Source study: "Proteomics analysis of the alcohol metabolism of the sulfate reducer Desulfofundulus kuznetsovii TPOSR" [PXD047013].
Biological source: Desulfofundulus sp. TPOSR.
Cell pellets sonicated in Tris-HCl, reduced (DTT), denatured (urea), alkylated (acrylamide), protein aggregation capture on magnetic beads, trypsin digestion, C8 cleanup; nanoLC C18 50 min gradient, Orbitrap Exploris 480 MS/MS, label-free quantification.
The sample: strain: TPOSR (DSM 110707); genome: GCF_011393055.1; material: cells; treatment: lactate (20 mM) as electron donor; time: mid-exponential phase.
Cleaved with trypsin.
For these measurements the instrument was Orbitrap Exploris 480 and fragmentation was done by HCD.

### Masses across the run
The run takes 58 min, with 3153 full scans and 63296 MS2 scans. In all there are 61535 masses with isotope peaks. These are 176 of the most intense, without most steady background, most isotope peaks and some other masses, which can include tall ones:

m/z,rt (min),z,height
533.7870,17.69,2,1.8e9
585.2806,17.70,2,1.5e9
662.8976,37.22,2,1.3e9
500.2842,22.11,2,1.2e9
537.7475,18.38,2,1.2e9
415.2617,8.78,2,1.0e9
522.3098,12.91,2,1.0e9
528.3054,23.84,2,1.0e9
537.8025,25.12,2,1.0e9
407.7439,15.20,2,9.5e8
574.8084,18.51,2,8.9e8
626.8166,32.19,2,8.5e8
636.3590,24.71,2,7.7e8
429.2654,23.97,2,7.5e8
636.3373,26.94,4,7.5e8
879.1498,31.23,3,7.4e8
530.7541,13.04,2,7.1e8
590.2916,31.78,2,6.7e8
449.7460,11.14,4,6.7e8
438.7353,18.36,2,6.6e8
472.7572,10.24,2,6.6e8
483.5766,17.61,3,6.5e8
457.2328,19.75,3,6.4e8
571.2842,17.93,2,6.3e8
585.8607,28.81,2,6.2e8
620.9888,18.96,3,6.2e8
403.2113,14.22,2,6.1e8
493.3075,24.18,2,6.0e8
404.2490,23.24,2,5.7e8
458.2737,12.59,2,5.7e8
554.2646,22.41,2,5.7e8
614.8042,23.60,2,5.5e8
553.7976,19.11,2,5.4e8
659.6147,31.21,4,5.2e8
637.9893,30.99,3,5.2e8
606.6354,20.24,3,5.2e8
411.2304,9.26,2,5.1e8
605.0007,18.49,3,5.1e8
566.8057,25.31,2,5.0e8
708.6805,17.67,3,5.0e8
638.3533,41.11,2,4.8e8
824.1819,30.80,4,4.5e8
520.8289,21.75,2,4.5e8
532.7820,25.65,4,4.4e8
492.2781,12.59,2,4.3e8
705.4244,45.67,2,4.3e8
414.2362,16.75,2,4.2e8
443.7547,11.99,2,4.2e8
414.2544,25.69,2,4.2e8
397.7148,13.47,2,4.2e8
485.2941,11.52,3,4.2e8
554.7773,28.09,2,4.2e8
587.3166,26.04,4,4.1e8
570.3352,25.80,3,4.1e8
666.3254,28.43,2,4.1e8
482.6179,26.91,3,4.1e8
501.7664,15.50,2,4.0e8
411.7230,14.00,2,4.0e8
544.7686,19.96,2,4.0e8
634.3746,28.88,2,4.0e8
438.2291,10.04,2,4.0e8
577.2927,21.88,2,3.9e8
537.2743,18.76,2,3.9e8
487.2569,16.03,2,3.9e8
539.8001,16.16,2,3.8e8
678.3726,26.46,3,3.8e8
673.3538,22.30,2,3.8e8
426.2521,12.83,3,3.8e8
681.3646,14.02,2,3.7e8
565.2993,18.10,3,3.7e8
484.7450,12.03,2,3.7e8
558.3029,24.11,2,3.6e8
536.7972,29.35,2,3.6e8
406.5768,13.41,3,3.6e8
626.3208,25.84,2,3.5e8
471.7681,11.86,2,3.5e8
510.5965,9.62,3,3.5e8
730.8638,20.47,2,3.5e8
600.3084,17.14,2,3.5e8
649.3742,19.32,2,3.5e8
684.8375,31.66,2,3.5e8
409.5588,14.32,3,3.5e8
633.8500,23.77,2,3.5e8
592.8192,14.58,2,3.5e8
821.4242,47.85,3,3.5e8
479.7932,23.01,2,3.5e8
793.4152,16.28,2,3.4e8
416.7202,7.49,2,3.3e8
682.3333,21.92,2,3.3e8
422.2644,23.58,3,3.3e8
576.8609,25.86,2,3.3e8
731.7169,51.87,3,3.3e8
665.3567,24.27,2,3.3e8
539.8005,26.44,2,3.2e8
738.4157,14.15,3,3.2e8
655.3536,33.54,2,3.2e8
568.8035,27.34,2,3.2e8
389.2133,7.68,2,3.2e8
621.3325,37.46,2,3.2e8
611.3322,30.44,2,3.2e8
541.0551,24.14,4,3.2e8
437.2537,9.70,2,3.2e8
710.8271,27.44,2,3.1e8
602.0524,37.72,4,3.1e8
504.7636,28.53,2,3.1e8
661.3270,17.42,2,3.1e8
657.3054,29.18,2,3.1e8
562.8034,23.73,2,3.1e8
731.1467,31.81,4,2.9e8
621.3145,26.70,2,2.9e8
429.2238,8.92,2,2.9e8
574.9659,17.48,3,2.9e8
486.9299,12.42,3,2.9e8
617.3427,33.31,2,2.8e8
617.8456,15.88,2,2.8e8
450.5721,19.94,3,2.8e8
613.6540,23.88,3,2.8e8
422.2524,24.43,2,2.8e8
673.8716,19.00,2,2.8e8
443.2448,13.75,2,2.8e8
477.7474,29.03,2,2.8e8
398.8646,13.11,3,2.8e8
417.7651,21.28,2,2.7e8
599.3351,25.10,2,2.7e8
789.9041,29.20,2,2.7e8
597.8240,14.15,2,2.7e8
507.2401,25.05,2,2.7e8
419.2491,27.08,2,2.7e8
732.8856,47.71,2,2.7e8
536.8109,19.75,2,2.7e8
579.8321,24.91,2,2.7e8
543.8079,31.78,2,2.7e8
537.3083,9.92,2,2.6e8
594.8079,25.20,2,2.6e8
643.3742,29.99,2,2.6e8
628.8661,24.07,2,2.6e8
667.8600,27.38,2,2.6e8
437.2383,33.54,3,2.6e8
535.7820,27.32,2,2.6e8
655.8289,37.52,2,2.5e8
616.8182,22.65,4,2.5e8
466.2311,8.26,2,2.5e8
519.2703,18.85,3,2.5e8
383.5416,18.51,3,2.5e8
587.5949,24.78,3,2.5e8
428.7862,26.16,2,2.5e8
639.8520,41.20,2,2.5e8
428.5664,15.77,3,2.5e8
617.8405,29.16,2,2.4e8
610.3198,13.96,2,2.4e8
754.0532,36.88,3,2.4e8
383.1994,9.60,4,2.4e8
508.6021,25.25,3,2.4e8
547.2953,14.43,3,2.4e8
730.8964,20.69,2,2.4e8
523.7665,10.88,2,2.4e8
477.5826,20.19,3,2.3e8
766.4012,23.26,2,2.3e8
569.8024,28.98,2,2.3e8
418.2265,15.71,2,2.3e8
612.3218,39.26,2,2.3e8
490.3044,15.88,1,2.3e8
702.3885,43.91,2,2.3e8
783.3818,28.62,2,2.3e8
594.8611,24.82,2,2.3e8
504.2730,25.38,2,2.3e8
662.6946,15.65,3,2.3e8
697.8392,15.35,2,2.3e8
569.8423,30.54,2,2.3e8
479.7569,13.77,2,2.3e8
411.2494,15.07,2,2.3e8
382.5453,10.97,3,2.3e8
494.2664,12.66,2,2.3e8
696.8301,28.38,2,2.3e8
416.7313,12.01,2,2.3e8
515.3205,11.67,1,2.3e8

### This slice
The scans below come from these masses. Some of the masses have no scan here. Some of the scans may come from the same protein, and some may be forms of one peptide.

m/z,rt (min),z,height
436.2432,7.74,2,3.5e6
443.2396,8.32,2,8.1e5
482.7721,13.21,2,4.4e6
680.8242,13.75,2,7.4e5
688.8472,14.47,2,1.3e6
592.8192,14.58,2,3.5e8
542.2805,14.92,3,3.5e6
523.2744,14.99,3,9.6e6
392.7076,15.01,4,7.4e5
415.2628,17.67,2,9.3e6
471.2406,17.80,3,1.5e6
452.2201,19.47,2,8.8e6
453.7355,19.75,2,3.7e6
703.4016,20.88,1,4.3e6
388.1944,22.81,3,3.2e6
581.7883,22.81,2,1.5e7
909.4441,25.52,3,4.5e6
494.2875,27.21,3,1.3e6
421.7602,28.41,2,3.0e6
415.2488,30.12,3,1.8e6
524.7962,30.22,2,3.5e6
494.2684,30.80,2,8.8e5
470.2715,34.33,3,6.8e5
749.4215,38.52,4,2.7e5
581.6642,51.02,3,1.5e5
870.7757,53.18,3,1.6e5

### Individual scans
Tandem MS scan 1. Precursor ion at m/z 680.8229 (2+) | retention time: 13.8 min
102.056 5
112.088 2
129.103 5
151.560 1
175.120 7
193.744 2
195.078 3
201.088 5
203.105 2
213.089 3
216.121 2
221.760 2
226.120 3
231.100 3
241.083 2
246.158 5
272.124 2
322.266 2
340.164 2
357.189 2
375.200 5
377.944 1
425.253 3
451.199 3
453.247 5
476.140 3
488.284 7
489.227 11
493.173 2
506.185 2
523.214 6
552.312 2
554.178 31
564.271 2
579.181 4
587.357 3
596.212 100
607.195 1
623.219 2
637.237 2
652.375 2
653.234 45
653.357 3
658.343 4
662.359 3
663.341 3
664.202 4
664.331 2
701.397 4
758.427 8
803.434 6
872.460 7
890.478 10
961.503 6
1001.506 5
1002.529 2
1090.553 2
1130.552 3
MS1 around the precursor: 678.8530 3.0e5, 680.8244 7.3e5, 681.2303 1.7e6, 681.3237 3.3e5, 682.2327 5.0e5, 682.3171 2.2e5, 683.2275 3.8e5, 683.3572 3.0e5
Leading candidate: ETEENGNVIEAR
Confidence: 99%
Close rivals: none close
From: mannose-1-phosphate guanylyltransferase (SAMN02745219_01535, A0A1M6FSL7, Desulfofundulus thermosubterraneus)
Ion assignments:
175.120 y1+
246.158 y2+
375.200 y3+
488.284 y4+
587.357 y5+
701.397 y6+
758.427 y7+
872.460 y8+
1001.506 y9+
1130.552 y10+
231.100 b2+
357.189 y3-H2O+
213.089 b2-H2O+
102.056 a1+
203.105 a2+
112.088 R-NH3 immonium

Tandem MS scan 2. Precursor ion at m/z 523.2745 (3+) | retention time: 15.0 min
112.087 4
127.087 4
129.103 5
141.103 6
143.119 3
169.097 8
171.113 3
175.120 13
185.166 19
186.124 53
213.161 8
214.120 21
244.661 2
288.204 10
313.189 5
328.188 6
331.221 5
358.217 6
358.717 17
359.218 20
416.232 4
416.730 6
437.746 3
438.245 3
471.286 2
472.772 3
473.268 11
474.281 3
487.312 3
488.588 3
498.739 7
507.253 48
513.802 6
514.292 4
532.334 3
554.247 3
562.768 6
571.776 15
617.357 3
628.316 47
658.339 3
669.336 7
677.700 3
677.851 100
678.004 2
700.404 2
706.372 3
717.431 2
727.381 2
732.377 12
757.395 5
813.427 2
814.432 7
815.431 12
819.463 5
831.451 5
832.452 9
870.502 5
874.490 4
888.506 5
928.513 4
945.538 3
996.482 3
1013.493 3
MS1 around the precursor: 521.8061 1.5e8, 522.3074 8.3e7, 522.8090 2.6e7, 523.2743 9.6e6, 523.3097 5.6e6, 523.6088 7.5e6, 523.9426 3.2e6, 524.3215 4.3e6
Leading candidate: NVVLEPMTSHERR
Confidence: 99%
Close rivals: none close
From: RNA-binding protein KhpB (khpB, A0A1M6D2K9, Desulfofundulus thermosubterraneus)
Ion assignments:
175.120 y1+
331.221 y2+
1013.493 y8+
507.253 y8++
571.776 y9++
628.316 y10++
677.851 y11++
727.381 y12++
214.120 b2+
313.189 b3+
996.482 y8-NH3+
498.739 y8-NH3++
562.768 y9-H2O++
669.336 y11-NH3++
186.124 a2+
185.166 int VL-CO
213.161 int VL
112.087 R-NH3 immonium

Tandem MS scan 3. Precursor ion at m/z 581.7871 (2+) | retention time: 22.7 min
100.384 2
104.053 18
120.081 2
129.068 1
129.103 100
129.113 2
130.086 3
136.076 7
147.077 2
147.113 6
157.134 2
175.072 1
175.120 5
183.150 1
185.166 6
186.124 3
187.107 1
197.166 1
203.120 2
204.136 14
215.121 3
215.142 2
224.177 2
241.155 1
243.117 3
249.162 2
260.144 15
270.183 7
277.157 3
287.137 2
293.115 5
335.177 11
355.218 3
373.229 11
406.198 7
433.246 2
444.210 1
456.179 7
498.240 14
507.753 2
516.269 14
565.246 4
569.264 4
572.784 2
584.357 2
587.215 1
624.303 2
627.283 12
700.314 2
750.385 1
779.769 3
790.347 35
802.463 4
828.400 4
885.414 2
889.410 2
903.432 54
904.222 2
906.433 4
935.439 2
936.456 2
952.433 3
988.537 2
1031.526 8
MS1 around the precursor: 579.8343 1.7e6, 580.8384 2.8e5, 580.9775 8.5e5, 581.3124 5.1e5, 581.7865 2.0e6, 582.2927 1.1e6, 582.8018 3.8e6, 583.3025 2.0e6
Leading candidate: MKLYEYMGK
Confidence: 99%
Close rivals: none close
From: Succinate--CoA ligase [ADP-forming] subunit beta (sucC, A0A1M6BK30, Desulfofundulus thermosubterraneus)
Ion assignments:
147.113 y1+
204.136 y2+
335.177 y3+
498.240 y4+
627.283 y5+
790.347 y6+
903.432 y7+
1031.526 y8+
516.269 y8++
260.144 b2+
373.229 b3+
828.400 b6+
129.103 y1-H2O+
130.086 y1-NH3+
186.124 y2-H2O+
187.107 y2-NH3+
885.414 y7-H2O+
507.753 y8-NH3++
243.117 b2-NH3+
355.218 b3-H2O+
572.784 p-H2O++
249.162 int LY-CO
277.157 int LY
293.115 int YE
406.198 int LYE
456.179 int YEY
569.264 int LYEY
104.053 M immonium
136.076 Y immonium

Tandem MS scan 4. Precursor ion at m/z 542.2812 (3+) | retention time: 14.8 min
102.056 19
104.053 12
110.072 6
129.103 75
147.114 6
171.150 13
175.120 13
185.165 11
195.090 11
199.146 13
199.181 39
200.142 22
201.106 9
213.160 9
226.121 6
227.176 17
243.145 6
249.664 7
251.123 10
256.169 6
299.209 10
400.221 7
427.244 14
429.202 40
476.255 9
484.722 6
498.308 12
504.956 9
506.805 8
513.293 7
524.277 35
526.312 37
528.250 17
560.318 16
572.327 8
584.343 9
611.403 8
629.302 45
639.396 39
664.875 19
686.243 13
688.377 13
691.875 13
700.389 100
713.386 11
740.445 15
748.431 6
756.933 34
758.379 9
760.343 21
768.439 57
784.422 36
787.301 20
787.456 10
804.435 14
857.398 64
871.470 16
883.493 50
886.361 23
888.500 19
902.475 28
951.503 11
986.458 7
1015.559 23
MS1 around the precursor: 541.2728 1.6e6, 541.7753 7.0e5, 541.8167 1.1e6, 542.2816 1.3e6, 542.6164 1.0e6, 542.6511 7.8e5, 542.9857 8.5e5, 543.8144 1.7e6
Leading candidate: GRNVVLEPMTSHER
Confidence: 99%
Close rivals: none close
From: RNA-binding protein KhpB (khpB, A0A1M6D2K9, Desulfofundulus thermosubterraneus)
Ion assignments:
175.120 y1+
528.250 y4+
629.302 y5+
760.343 y6+
857.398 y7+
429.202 y7++
427.244 b4+
526.312 b5+
639.396 b6+
768.439 b7+
484.722 y8-H2O++
611.403 a6+
740.445 a7+
102.056 E immonium
104.053 M immonium
110.072 H immonium

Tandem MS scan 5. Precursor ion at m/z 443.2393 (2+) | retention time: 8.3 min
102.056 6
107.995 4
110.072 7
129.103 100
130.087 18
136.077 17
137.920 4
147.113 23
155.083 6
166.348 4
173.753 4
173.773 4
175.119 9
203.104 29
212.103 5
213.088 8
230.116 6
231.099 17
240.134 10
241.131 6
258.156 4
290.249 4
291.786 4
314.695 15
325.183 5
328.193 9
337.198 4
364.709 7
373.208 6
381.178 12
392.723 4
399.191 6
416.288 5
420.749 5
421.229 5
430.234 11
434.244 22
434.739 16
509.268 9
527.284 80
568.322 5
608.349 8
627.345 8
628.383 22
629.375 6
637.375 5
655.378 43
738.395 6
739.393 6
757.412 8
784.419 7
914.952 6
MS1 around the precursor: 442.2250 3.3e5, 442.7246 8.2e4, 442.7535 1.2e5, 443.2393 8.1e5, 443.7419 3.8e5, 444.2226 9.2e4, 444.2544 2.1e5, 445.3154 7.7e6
Leading candidate: TEKPGPEK
Confidence: 99%
Close rivals: none close
From: mannose-1-phosphate guanylyltransferase (SAMN02745219_01535, A0A1M6FSL7, Desulfofundulus thermosubterraneus)
Ion assignments:
147.113 y1+
373.208 y3+
430.234 y4+
527.284 y5+
655.378 y6+
328.193 y6++
784.419 y7+
231.099 b2+
129.103 y1-H2O+
130.087 y1-NH3+
509.268 y5-H2O+
637.375 y6-H2O+
213.088 b2-H2O+
203.104 a2+
155.083 int PG
381.178 int PGPE
102.056 E immonium

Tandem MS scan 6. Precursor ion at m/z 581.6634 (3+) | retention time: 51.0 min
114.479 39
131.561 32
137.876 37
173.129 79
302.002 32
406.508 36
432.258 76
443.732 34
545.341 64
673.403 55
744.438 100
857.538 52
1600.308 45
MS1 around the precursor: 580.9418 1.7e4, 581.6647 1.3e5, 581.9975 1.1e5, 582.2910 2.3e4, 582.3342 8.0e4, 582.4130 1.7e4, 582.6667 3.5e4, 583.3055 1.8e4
Leading candidate: TVDEAVSLALAQLGISR
Confidence: 90%
Close rivals: none close
From: RNA-binding protein KhpB (khpB, A0A1M6D2K9, Desulfofundulus thermosubterraneus)
Ion assignments:
432.258 y4+
545.341 y5+
673.403 y6+
744.438 y7+
173.129 a2+

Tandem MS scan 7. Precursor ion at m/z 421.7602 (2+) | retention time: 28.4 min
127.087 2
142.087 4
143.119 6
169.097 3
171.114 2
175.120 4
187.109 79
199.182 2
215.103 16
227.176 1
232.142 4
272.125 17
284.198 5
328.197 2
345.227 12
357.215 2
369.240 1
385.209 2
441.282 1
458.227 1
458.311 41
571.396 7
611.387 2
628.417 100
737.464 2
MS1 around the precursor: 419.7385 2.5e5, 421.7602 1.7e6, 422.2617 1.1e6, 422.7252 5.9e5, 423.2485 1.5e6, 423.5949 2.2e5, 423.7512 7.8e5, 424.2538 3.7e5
Leading candidate: DVGILIGR
Confidence: 99%
Close rivals: none close
From: RNA-binding protein KhpB (khpB, A0A1M6D2K9, Desulfofundulus thermosubterraneus)
Ion assignments:
175.120 y1+
232.142 y2+
345.227 y3+
458.311 y4+
571.396 y5+
628.417 y6+
215.103 b2+
272.125 b3+
385.209 b4+
328.197 y3-NH3+
441.282 y4-NH3+
187.109 a2+
357.215 a4+
143.119 int GI-CO
171.114 int GI
199.182 int IL-CO
227.176 int IL
284.198 int GIL

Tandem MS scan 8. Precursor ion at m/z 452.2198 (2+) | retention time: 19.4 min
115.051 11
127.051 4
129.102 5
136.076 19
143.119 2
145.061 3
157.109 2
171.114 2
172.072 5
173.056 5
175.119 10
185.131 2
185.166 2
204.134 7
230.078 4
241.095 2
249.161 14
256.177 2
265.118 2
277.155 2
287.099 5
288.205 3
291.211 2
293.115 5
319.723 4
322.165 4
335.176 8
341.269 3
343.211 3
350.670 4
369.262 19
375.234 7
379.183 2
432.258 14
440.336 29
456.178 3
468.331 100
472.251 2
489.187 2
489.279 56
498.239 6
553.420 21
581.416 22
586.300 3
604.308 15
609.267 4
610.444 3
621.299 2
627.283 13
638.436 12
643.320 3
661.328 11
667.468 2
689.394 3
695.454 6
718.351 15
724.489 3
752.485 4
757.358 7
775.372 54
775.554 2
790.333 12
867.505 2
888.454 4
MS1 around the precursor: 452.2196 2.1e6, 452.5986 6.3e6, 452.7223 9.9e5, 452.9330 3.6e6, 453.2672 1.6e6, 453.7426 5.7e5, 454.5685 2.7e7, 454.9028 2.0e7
Against scan 3, this peptide measures about 259.13 Da lighter. The peaks in common include that scan's y2+, y3+, y4+ and y5+.
Leading candidate: LYEYMGK
Confidence: 90%
Close rivals: none close
From: Succinate--CoA ligase [ADP-forming] subunit beta (sucC, A0A1M6BK30, Desulfofundulus thermosubterraneus)
Ion assignments:
204.134 y2+
335.176 y3+
498.239 y4+
627.283 y5+
277.155 b2+
129.102 y1-H2O+
609.267 y5-H2O+
249.161 a2+
136.076 Y immonium
Looks chimeric with: RVLVIGGGDGGSIR (3+, m/z 452.60): y1+ 175.119, b2+ 256.177, y2+ 288.205, b3+ 369.262, y3+ 375.234, y4+ 432.258, b4+ 468.331, y5+ 489.279, b5+ 581.416, y6+ 604.308, b6+ 638.436, y7+ 661.328, b7+ 695.454, y8+ 718.351, y9+ 775.372, b9+ 867.505, y10+ 888.454

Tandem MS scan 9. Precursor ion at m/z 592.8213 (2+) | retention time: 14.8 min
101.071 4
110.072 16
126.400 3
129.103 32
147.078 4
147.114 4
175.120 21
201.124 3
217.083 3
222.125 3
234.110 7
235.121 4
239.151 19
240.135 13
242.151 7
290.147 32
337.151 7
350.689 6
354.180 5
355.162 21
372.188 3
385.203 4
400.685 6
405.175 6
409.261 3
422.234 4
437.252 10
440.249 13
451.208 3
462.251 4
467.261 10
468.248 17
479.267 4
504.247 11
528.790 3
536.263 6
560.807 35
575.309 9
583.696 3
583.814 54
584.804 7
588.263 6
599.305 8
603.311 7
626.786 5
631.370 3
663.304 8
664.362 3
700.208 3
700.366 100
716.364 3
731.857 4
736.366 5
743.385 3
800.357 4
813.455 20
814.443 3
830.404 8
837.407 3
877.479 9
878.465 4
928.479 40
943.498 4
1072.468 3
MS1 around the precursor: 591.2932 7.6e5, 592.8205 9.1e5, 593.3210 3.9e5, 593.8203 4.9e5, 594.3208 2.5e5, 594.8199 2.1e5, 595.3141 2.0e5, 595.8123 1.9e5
Leading candidate: QKDLPVVDDR
Confidence: 99%
Close rivals: none close
From: Succinate--CoA ligase [ADP-forming] subunit beta (sucC, A0A1M6BK30, Desulfofundulus thermosubterraneus)
Ion assignments:
175.120 y1+
290.147 y2+
405.175 y3+
504.247 y4+
603.311 y5+
700.366 y6+
350.689 y6++
813.455 y7+
928.479 y8+
528.790 y9++
372.188 b3+
239.151 b2-H2O+
240.135 b2-NH3+
354.180 b3-H2O+
355.162 b3-NH3+
467.261 b4-H2O+
468.248 b4-NH3+
664.362 b6-NH3+
877.479 b8-H2O+
878.465 b8-NH3+
101.071 a1+
583.814 p-H2O++
Looks chimeric with: AGLLNKPAGESQ (2+, m/z 592.82): y1+ 147.078, y2+ 234.110, b3+ 242.151, y6+ 588.263, y7+ 716.364, y8+ 830.404

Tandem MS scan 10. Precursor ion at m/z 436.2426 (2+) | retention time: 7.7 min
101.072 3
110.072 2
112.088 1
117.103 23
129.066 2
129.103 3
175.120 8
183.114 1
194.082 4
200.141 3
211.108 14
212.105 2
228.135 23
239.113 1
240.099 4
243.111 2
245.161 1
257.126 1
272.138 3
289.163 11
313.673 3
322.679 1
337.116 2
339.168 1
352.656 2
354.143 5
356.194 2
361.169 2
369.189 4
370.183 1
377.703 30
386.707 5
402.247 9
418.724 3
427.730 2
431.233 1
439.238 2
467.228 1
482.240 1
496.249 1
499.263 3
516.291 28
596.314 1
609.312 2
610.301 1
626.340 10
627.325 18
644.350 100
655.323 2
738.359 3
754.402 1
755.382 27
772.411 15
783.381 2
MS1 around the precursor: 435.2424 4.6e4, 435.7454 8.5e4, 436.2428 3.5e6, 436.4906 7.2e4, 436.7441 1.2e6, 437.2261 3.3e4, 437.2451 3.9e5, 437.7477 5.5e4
Leading candidate: VQQNLNR
Confidence: 99%
Close rivals: none close
From: DNA replication protein DnaD (SAMN02745219_00959, A0A1M6DLF2, Desulfofundulus thermosubterraneus)
Ion assignments:
175.120 y1+
289.163 y2+
402.247 y3+
516.291 y4+
644.350 y5+
322.679 y5++
772.411 y6+
386.707 y6++
228.135 b2+
356.194 b3+
272.138 y2-NH3+
499.263 y4-NH3+
627.325 y5-NH3+
755.382 y6-NH3+
211.108 b2-NH3+
339.168 b3-NH3+
200.141 a2+
427.730 p-NH3++
243.111 int QN
257.126 int QQ
101.072 Q immonium
112.088 R-NH3 immonium

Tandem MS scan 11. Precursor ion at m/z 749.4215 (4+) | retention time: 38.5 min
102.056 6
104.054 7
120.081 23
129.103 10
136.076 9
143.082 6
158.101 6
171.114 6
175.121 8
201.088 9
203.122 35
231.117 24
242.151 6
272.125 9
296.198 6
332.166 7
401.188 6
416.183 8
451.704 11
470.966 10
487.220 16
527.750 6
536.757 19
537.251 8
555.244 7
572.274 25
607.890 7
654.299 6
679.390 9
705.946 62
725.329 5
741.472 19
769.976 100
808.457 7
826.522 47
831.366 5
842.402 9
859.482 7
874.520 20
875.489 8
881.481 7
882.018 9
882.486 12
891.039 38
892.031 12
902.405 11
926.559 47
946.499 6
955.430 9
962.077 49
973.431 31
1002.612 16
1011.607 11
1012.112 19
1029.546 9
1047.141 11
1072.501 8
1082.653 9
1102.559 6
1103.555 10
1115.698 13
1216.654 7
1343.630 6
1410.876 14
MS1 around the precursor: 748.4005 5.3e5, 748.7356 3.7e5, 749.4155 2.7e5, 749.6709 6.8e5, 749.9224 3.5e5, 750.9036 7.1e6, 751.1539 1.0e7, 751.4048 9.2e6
Leading candidate: MVTSPDEAAAVAAEIGAPVVIKSQVLSGKR
Confidence: 90%
Close rivals: none close
From: Succinate--CoA ligase [ADP-forming] subunit beta (sucC, A0A1M6BK30, Desulfofundulus thermosubterraneus)
Ion assignments:
175.121 y1+
874.520 y8+
1002.612 y9+
1115.698 y10+
607.890 y11++
1410.876 y13+
705.946 y13++
470.966 y13+++
741.472 y14++
769.976 y15++
826.522 y16++
891.039 y17++
926.559 y18++
962.077 y19++
1011.607 y20++
1047.141 y21++
1082.653 y22++
859.482 y26+++
231.117 b2+
332.166 b3+
831.366 b8+
902.405 b9+
973.431 b10+
1072.501 b11+
1343.630 b14+
882.018 y17-H2O++
401.188 b4-H2O+
955.430 b10-H2O+
203.122 a2+
143.082 int AA
171.114 int AV
201.088 int EA
242.151 int AAV
272.125 int EAA
296.198 int PVV
555.244 int PDEAAA
102.056 E immonium
104.054 M immonium
1012.112 y20++ M+1

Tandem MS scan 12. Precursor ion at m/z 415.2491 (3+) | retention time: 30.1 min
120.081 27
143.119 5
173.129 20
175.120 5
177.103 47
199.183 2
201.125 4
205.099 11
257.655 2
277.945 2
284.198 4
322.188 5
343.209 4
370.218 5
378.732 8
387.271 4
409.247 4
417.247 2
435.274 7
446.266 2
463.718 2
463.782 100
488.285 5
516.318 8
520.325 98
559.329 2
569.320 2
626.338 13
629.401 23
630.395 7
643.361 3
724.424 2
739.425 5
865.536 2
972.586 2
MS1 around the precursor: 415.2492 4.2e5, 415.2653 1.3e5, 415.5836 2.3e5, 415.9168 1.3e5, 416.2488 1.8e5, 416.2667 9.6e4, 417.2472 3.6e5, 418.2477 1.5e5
Leading candidate: GFLGLLGSRPAR
Confidence: 99%
Close rivals: none close
From: RNA-binding protein KhpB (khpB, A0A1M6D2K9, Desulfofundulus thermosubterraneus)
Ion assignments:
175.120 y1+
343.209 y3+
643.361 y6+
322.188 y6++
378.732 y7++
435.274 y8++
463.782 y9++
520.325 y10++
205.099 b2+
488.285 b5+
569.320 y5-NH3+
626.338 y6-NH3+
739.425 y7-NH3+
370.218 y7-NH3++
177.103 a2+
409.247 p-H2O+++
284.198 int LGL
120.081 F immonium

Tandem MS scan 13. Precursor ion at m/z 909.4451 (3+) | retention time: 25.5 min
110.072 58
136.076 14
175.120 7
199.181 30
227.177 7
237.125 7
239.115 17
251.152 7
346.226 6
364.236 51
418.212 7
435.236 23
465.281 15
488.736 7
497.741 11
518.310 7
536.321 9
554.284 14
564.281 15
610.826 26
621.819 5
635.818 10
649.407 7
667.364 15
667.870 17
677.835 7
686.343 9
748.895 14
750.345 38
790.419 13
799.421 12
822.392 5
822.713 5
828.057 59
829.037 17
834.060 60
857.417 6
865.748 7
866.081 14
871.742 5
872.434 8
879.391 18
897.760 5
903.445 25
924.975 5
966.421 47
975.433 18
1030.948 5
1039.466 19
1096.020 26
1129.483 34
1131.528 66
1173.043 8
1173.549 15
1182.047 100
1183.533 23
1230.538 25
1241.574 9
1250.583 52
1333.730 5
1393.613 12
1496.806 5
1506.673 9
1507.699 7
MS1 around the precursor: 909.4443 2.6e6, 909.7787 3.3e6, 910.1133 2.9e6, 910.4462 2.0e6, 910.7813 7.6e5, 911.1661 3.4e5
Leading candidate: unidentified

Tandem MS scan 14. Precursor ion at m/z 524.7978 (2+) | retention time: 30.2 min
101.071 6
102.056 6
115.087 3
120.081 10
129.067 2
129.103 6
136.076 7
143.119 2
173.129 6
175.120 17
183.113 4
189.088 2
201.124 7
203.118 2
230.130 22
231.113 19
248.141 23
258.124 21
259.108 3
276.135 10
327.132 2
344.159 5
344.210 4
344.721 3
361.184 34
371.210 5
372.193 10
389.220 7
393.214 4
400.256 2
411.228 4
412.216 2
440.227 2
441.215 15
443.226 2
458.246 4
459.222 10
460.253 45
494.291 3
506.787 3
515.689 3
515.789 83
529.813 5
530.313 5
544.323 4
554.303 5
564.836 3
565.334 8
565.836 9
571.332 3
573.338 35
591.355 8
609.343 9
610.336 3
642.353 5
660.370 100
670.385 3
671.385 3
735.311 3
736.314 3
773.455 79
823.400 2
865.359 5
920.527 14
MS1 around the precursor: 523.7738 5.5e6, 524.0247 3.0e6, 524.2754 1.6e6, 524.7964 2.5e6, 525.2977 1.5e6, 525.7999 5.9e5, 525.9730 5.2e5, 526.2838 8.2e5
Leading candidate: QFLSLVGER
Confidence: 99%
Close rivals: none close
From: mannose-1-phosphate guanylyltransferase (SAMN02745219_01535, A0A1M6FSL7, Desulfofundulus thermosubterraneus)
Ion assignments:
175.120 y1+
361.184 y3+
460.253 y4+
573.338 y5+
660.370 y6+
773.455 y7+
920.527 y8+
276.135 b2+
389.220 b3+
344.159 y3-NH3+
443.226 y4-NH3+
642.353 y6-H2O+
258.124 b2-H2O+
259.108 b2-NH3+
371.210 b3-H2O+
372.193 b3-NH3+
458.246 b4-H2O+
459.222 b4-NH3+
671.385 b6-NH3+
101.071 a1+
248.141 a2+
515.789 p-H2O++
173.129 int LS-CO
183.113 int LS-H2O
201.124 int LS
102.056 E immonium
120.081 F immonium

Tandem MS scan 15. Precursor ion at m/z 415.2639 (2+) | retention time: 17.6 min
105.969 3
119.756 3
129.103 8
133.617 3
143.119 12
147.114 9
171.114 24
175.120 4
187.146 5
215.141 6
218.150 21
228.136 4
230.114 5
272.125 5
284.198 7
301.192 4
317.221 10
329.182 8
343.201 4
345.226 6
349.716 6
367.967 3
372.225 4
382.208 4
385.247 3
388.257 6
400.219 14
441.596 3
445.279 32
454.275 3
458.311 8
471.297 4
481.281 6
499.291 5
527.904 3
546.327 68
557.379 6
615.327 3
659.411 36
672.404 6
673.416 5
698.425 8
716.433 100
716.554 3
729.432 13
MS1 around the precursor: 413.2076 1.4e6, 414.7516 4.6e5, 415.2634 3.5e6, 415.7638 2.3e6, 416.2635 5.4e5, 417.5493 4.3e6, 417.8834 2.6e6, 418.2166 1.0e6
Leading candidate: LGLTGAVAK
Confidence: 99%
Close rivals: none close
From: Succinate--CoA ligase [ADP-forming] subunit beta (sucC, A0A1M6BK30, Desulfofundulus thermosubterraneus)
Ion assignments:
147.114 y1+
218.150 y2+
317.221 y3+
388.257 y4+
445.279 y5+
546.327 y6+
659.411 y7+
716.433 y8+
171.114 b2+
284.198 b3+
385.247 b4+
129.103 y1-H2O+
698.425 y8-H2O+
349.716 y8-H2O++
143.119 a2+
187.146 int LT-CO
215.141 int LT
228.136 int GAV
230.114 int TGA
329.182 int GLTG
343.201 int LTGA
Looks chimeric with: VGDVIAVR (2+, m/z 414.75): y1+ 175.120, b3+ 272.125, y3+ 345.226, y4+ 458.311, y5+ 557.379, y6+ 672.404, y7+ 729.432

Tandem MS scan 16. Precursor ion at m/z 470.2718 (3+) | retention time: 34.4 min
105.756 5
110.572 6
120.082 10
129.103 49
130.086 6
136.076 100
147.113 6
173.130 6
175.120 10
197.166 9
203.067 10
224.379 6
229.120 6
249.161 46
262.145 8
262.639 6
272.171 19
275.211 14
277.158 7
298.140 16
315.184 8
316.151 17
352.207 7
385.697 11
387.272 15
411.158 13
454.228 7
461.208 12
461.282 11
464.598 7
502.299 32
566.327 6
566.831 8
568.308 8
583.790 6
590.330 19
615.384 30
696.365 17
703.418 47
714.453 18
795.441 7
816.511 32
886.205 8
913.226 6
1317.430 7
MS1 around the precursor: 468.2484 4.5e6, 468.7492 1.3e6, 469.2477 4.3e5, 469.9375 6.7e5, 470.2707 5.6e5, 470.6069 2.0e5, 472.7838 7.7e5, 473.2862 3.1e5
Leading candidate: YIDSIILEWKK with an M+1 precursor
Confidence: 50%
Close rivals: YIDSILLEWKK with an M+1 precursor, 50%
From: DNA replication protein DnaD (SAMN02745219_00959, A0A1M6DLF2, Desulfofundulus thermosubterraneus)
Ion assignments, assuming the first:
147.113 y1+
275.211 y2+
461.282 y3+
590.330 y4+
703.418 y5+
352.207 y5++
816.511 y6+
566.327 y9++
277.158 b2+
129.103 y1-H2O+
130.086 y1-NH3+
461.208 b4-H2O+
249.161 a2+
203.067 int DS
229.120 int ID
298.140 int IDS-H2O
315.184 int WK
316.151 int IDS
136.076 Y immonium
566.831 y9++ M+1

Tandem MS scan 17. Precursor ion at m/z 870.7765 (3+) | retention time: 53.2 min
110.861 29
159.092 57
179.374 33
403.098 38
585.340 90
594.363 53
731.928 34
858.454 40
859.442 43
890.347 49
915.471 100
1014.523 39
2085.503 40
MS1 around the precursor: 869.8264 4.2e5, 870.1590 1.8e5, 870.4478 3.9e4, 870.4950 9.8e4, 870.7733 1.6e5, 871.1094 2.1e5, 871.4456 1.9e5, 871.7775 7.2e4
Leading candidate: APNVLVLPGDFGWDDVGSWPALER
Confidence: 60%
Close rivals: none of these, 40%
From: mannose-1-phosphate guanylyltransferase (SAMN02745219_01535, A0A1M6FSL7, Desulfofundulus thermosubterraneus), if the peptide is right
Ion assignments:
585.340 y5+
858.454 y7+
915.471 y8+
1014.523 y9+
594.363 b6+
159.092 W immonium

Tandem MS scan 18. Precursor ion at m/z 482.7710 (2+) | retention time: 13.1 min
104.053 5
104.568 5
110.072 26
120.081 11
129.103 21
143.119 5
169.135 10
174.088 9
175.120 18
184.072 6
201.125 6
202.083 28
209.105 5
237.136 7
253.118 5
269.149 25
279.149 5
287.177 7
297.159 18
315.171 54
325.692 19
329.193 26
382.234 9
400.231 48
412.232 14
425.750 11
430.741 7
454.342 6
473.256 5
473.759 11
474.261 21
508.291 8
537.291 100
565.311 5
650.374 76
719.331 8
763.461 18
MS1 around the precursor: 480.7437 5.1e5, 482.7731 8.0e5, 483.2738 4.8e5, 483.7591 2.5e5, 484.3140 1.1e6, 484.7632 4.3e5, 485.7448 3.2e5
Leading candidate: NSIIHAPGR
Confidence: 99%
Close rivals: none close
From: mannose-1-phosphate guanylyltransferase (SAMN02745219_01535, A0A1M6FSL7, Desulfofundulus thermosubterraneus)
Ion assignments:
175.120 y1+
329.193 y3+
400.231 y4+
537.291 y5+
269.149 y5++
650.374 y6+
325.692 y6++
763.461 y7+
382.234 y7++
425.750 y8++
202.083 b2+
565.311 b5+
184.072 b2-H2O+
297.159 b3-H2O+
174.088 a2+
474.261 p-NH3++
201.125 int SI
209.105 int HA
110.072 H immonium

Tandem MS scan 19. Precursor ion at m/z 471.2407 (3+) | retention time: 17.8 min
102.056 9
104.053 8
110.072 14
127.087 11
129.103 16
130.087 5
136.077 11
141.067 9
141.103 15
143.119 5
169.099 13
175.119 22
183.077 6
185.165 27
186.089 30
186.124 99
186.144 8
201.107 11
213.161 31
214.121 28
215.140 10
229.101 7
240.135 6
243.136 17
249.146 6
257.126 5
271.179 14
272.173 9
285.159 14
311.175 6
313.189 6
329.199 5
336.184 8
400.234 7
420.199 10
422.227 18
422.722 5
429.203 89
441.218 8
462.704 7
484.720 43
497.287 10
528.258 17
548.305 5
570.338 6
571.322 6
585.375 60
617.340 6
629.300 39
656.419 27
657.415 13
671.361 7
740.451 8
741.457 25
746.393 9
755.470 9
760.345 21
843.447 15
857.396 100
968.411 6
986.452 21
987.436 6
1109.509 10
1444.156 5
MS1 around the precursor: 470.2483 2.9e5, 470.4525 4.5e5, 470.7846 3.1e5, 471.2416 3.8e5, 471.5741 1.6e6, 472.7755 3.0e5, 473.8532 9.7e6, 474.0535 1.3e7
Against scan 2, this peptide measures about 156.10 Da lighter. Shared peaks include scan 2's b2+, b3+ and y1+. Moved by the same mass, divided by the ion's charge: scan 2's y8+ to 857.396 (y7+ here), y8++ to 429.203 (y7++ here).
Leading candidate: NVVLEPMTSHER
Confidence: 99%
Close rivals: none close
From: RNA-binding protein KhpB (khpB, A0A1M6D2K9, Desulfofundulus thermosubterraneus)
Ion assignments:
175.119 y1+
441.218 y3+
528.258 y4+
629.300 y5+
760.345 y6+
857.396 y7+
429.203 y7++
986.452 y8+
214.121 b2+
313.189 b3+
420.199 y7-H2O++
484.720 y8-H2O++
186.124 a2+
185.165 int VL-CO
201.107 int PM-CO
213.161 int VL
215.140 int LE-CO
229.101 int PM
243.136 int LE
102.056 E immonium
104.053 M immonium
110.072 H immonium

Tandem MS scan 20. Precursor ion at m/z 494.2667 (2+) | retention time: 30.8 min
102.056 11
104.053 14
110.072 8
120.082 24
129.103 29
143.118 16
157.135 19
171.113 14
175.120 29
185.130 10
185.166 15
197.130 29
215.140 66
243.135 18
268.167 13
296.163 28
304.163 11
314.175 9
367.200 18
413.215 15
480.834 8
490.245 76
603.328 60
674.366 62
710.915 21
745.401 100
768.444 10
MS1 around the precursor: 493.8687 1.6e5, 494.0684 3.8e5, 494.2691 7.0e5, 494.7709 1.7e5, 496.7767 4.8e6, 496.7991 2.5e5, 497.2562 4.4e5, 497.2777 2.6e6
Leading candidate: ELAALWER
Confidence: 99%
Close rivals: none close
From: Uncharacterized protein (SAMN02745219_00202, A0A1M6AMB8, Desulfofundulus thermosubterraneus)
Ion assignments:
175.120 y1+
304.163 y2+
490.245 y3+
603.328 y4+
674.366 y5+
745.401 y6+
243.135 b2+
314.175 b3+
296.163 b3-H2O+
367.200 b4-H2O+
102.056 a1+
215.140 a2+
157.135 int LA-CO
185.130 int LA

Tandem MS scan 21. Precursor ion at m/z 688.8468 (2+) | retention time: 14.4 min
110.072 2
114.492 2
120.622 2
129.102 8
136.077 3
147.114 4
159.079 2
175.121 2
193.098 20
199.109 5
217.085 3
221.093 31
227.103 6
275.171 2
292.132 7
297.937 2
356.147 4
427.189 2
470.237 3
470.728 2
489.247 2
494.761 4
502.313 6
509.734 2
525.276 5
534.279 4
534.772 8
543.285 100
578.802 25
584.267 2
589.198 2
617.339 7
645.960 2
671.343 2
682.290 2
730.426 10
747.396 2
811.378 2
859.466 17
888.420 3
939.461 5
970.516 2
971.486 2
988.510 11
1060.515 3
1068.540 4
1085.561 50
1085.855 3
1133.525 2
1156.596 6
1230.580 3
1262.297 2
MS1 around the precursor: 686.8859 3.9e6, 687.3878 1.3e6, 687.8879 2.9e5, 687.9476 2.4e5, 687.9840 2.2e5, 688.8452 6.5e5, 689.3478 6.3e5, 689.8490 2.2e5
Leading candidate: GYAPEEIDRAQK
Confidence: 99%
Close rivals: none close
From: Nucleotidyltransferase domain-containing protein (GFC01_00810, A0A6N7ILI4, Desulfofundulus thermobenzoicus)
Ion assignments:
147.114 y1+
275.171 y2+
502.313 y4+
617.339 y5+
730.426 y6+
859.466 y7+
988.510 y8+
494.761 y8++
1085.561 y9+
543.285 y9++
1156.596 y10+
578.802 y10++
221.093 b2+
292.132 b3+
1230.580 b11+
129.102 y1-H2O+
971.486 y8-NH3+
1068.540 y9-NH3+
534.279 y9-H2O++
534.772 y9-NH3++
193.098 a2+
199.109 int PE-CO
227.103 int PE
356.147 int PEE
136.077 Y immonium

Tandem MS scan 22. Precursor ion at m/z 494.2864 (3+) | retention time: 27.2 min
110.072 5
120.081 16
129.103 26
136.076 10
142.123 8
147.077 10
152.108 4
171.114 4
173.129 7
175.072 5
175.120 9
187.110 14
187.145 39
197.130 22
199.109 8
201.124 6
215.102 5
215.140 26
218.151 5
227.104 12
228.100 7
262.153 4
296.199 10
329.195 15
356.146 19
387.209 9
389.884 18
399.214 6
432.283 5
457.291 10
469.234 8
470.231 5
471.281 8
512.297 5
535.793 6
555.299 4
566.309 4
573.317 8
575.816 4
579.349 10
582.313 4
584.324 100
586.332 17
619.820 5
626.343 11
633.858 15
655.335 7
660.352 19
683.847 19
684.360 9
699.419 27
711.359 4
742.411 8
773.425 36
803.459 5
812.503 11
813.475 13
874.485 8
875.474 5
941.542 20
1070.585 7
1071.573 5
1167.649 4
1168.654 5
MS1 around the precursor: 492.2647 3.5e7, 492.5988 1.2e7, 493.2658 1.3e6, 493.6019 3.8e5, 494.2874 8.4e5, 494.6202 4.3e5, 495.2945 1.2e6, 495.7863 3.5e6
Leading candidate: LTVPESILEK[Acetyl]PGR
Confidence: 85%
Close rivals: none of these, 15%
From: HD domain-containing protein (SAMN02745219_00186, A0A1M6ALR8, Desulfofundulus thermosubterraneus)
Ion assignments:
175.120 y1+
329.195 y3+
941.542 y8+
471.281 y8++
1070.585 y9+
535.793 y9++
1167.649 y10+
584.324 y10++
389.884 y10+++
633.858 y11++
215.140 b2+
575.816 y10-NH3++
197.130 b2-H2O+
296.199 b3-H2O+
187.145 a2+
1168.654 y10+ M+1

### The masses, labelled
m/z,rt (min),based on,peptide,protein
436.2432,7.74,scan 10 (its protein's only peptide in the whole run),VQQNLNR,DNA replication protein DnaD (A0A1M6DLF2) (rests on one peptide)
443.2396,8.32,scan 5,TEKPGPEK,mannose-1-phosphate guanylyltransferase (A0A1M6FSL7)
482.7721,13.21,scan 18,NSIIHAPGR,mannose-1-phosphate guanylyltransferase (A0A1M6FSL7)
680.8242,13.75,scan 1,ETEENGNVIEAR,mannose-1-phosphate guanylyltransferase (A0A1M6FSL7)
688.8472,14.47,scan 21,GYAPEEIDRAQK,Nucleotidyltransferase domain-containing protein (A0A6N7ILI4)
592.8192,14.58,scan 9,QKDLPVVDDR,sucC
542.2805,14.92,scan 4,GRNVVLEPMTSHER,khpB
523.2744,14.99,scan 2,NVVLEPMTSHERR,khpB
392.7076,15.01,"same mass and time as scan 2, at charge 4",NVVLEPMTSHERR,khpB
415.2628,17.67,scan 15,LGLTGAVAK,sucC
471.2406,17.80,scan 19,NVVLEPMTSHER,khpB
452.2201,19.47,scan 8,LYEYMGK,sucC
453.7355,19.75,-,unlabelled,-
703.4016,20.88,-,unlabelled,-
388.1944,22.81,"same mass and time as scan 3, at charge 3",MKLYEYMGK,sucC
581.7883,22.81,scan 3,MKLYEYMGK,sucC
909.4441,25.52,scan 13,unlabelled,-
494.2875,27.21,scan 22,LTVPESILEK[Acetyl]PGR,HD domain-containing protein (A0A1M6ALR8)
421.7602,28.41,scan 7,DVGILIGR,khpB
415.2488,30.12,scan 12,GFLGLLGSRPAR,khpB
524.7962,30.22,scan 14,QFLSLVGER,mannose-1-phosphate guanylyltransferase (A0A1M6FSL7)
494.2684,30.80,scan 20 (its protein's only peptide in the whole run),ELAALWER,Uncharacterized protein (A0A1M6AMB8) (rests on one peptide)
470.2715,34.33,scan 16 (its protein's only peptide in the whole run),YIDSIILEWKK with an M+1 precursor (I or L uncertain),DNA replication protein DnaD (A0A1M6DLF2) (rests on one peptide)
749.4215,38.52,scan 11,MVTSPDEAAAVAAEIGAPVVIKSQVLSGKR,sucC
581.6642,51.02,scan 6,TVDEAVSLALAQLGISR,khpB
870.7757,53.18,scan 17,APNVLVLPGDFGWDDVGSWPALER (uncertain),"mannose-1-phosphate guanylyltransferase (A0A1M6FSL7), if the peptide is right"

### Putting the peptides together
- Scans 1, 5, 14 and 18: 4 peptides of mannose-1-phosphate guanylyltransferase (SAMN02745219_01535, A0A1M6FSL7, Desulfofundulus thermosubterraneus). These scans cover residues 26-34, 176-183, 284-295 and 303-311 of its 357 residues. Scan 17 may belong here too.
- Scans 2, 4, 6, 7, 12 and 19: 6 peptides of RNA-binding protein KhpB (khpB, A0A1M6D2K9, Desulfofundulus thermosubterraneus). These scans cover residues 10-26, 40-51, 98-105 and 161-175 of its 206 residues.
- Scans 3, 8, 9, 11 and 15: 5 peptides of Succinate--CoA ligase [ADP-forming] subunit beta (sucC, A0A1M6BK30, Desulfofundulus thermosubterraneus). These scans cover residues 1-9, 24-53, 156-164 and 214-223 of its 371 residues.
- Scans 10 and 16: 2 peptides of DNA replication protein DnaD (SAMN02745219_00959, A0A1M6DLF2, Desulfofundulus thermosubterraneus). These scans cover residues 83-89 and 205-215 of its 258 residues.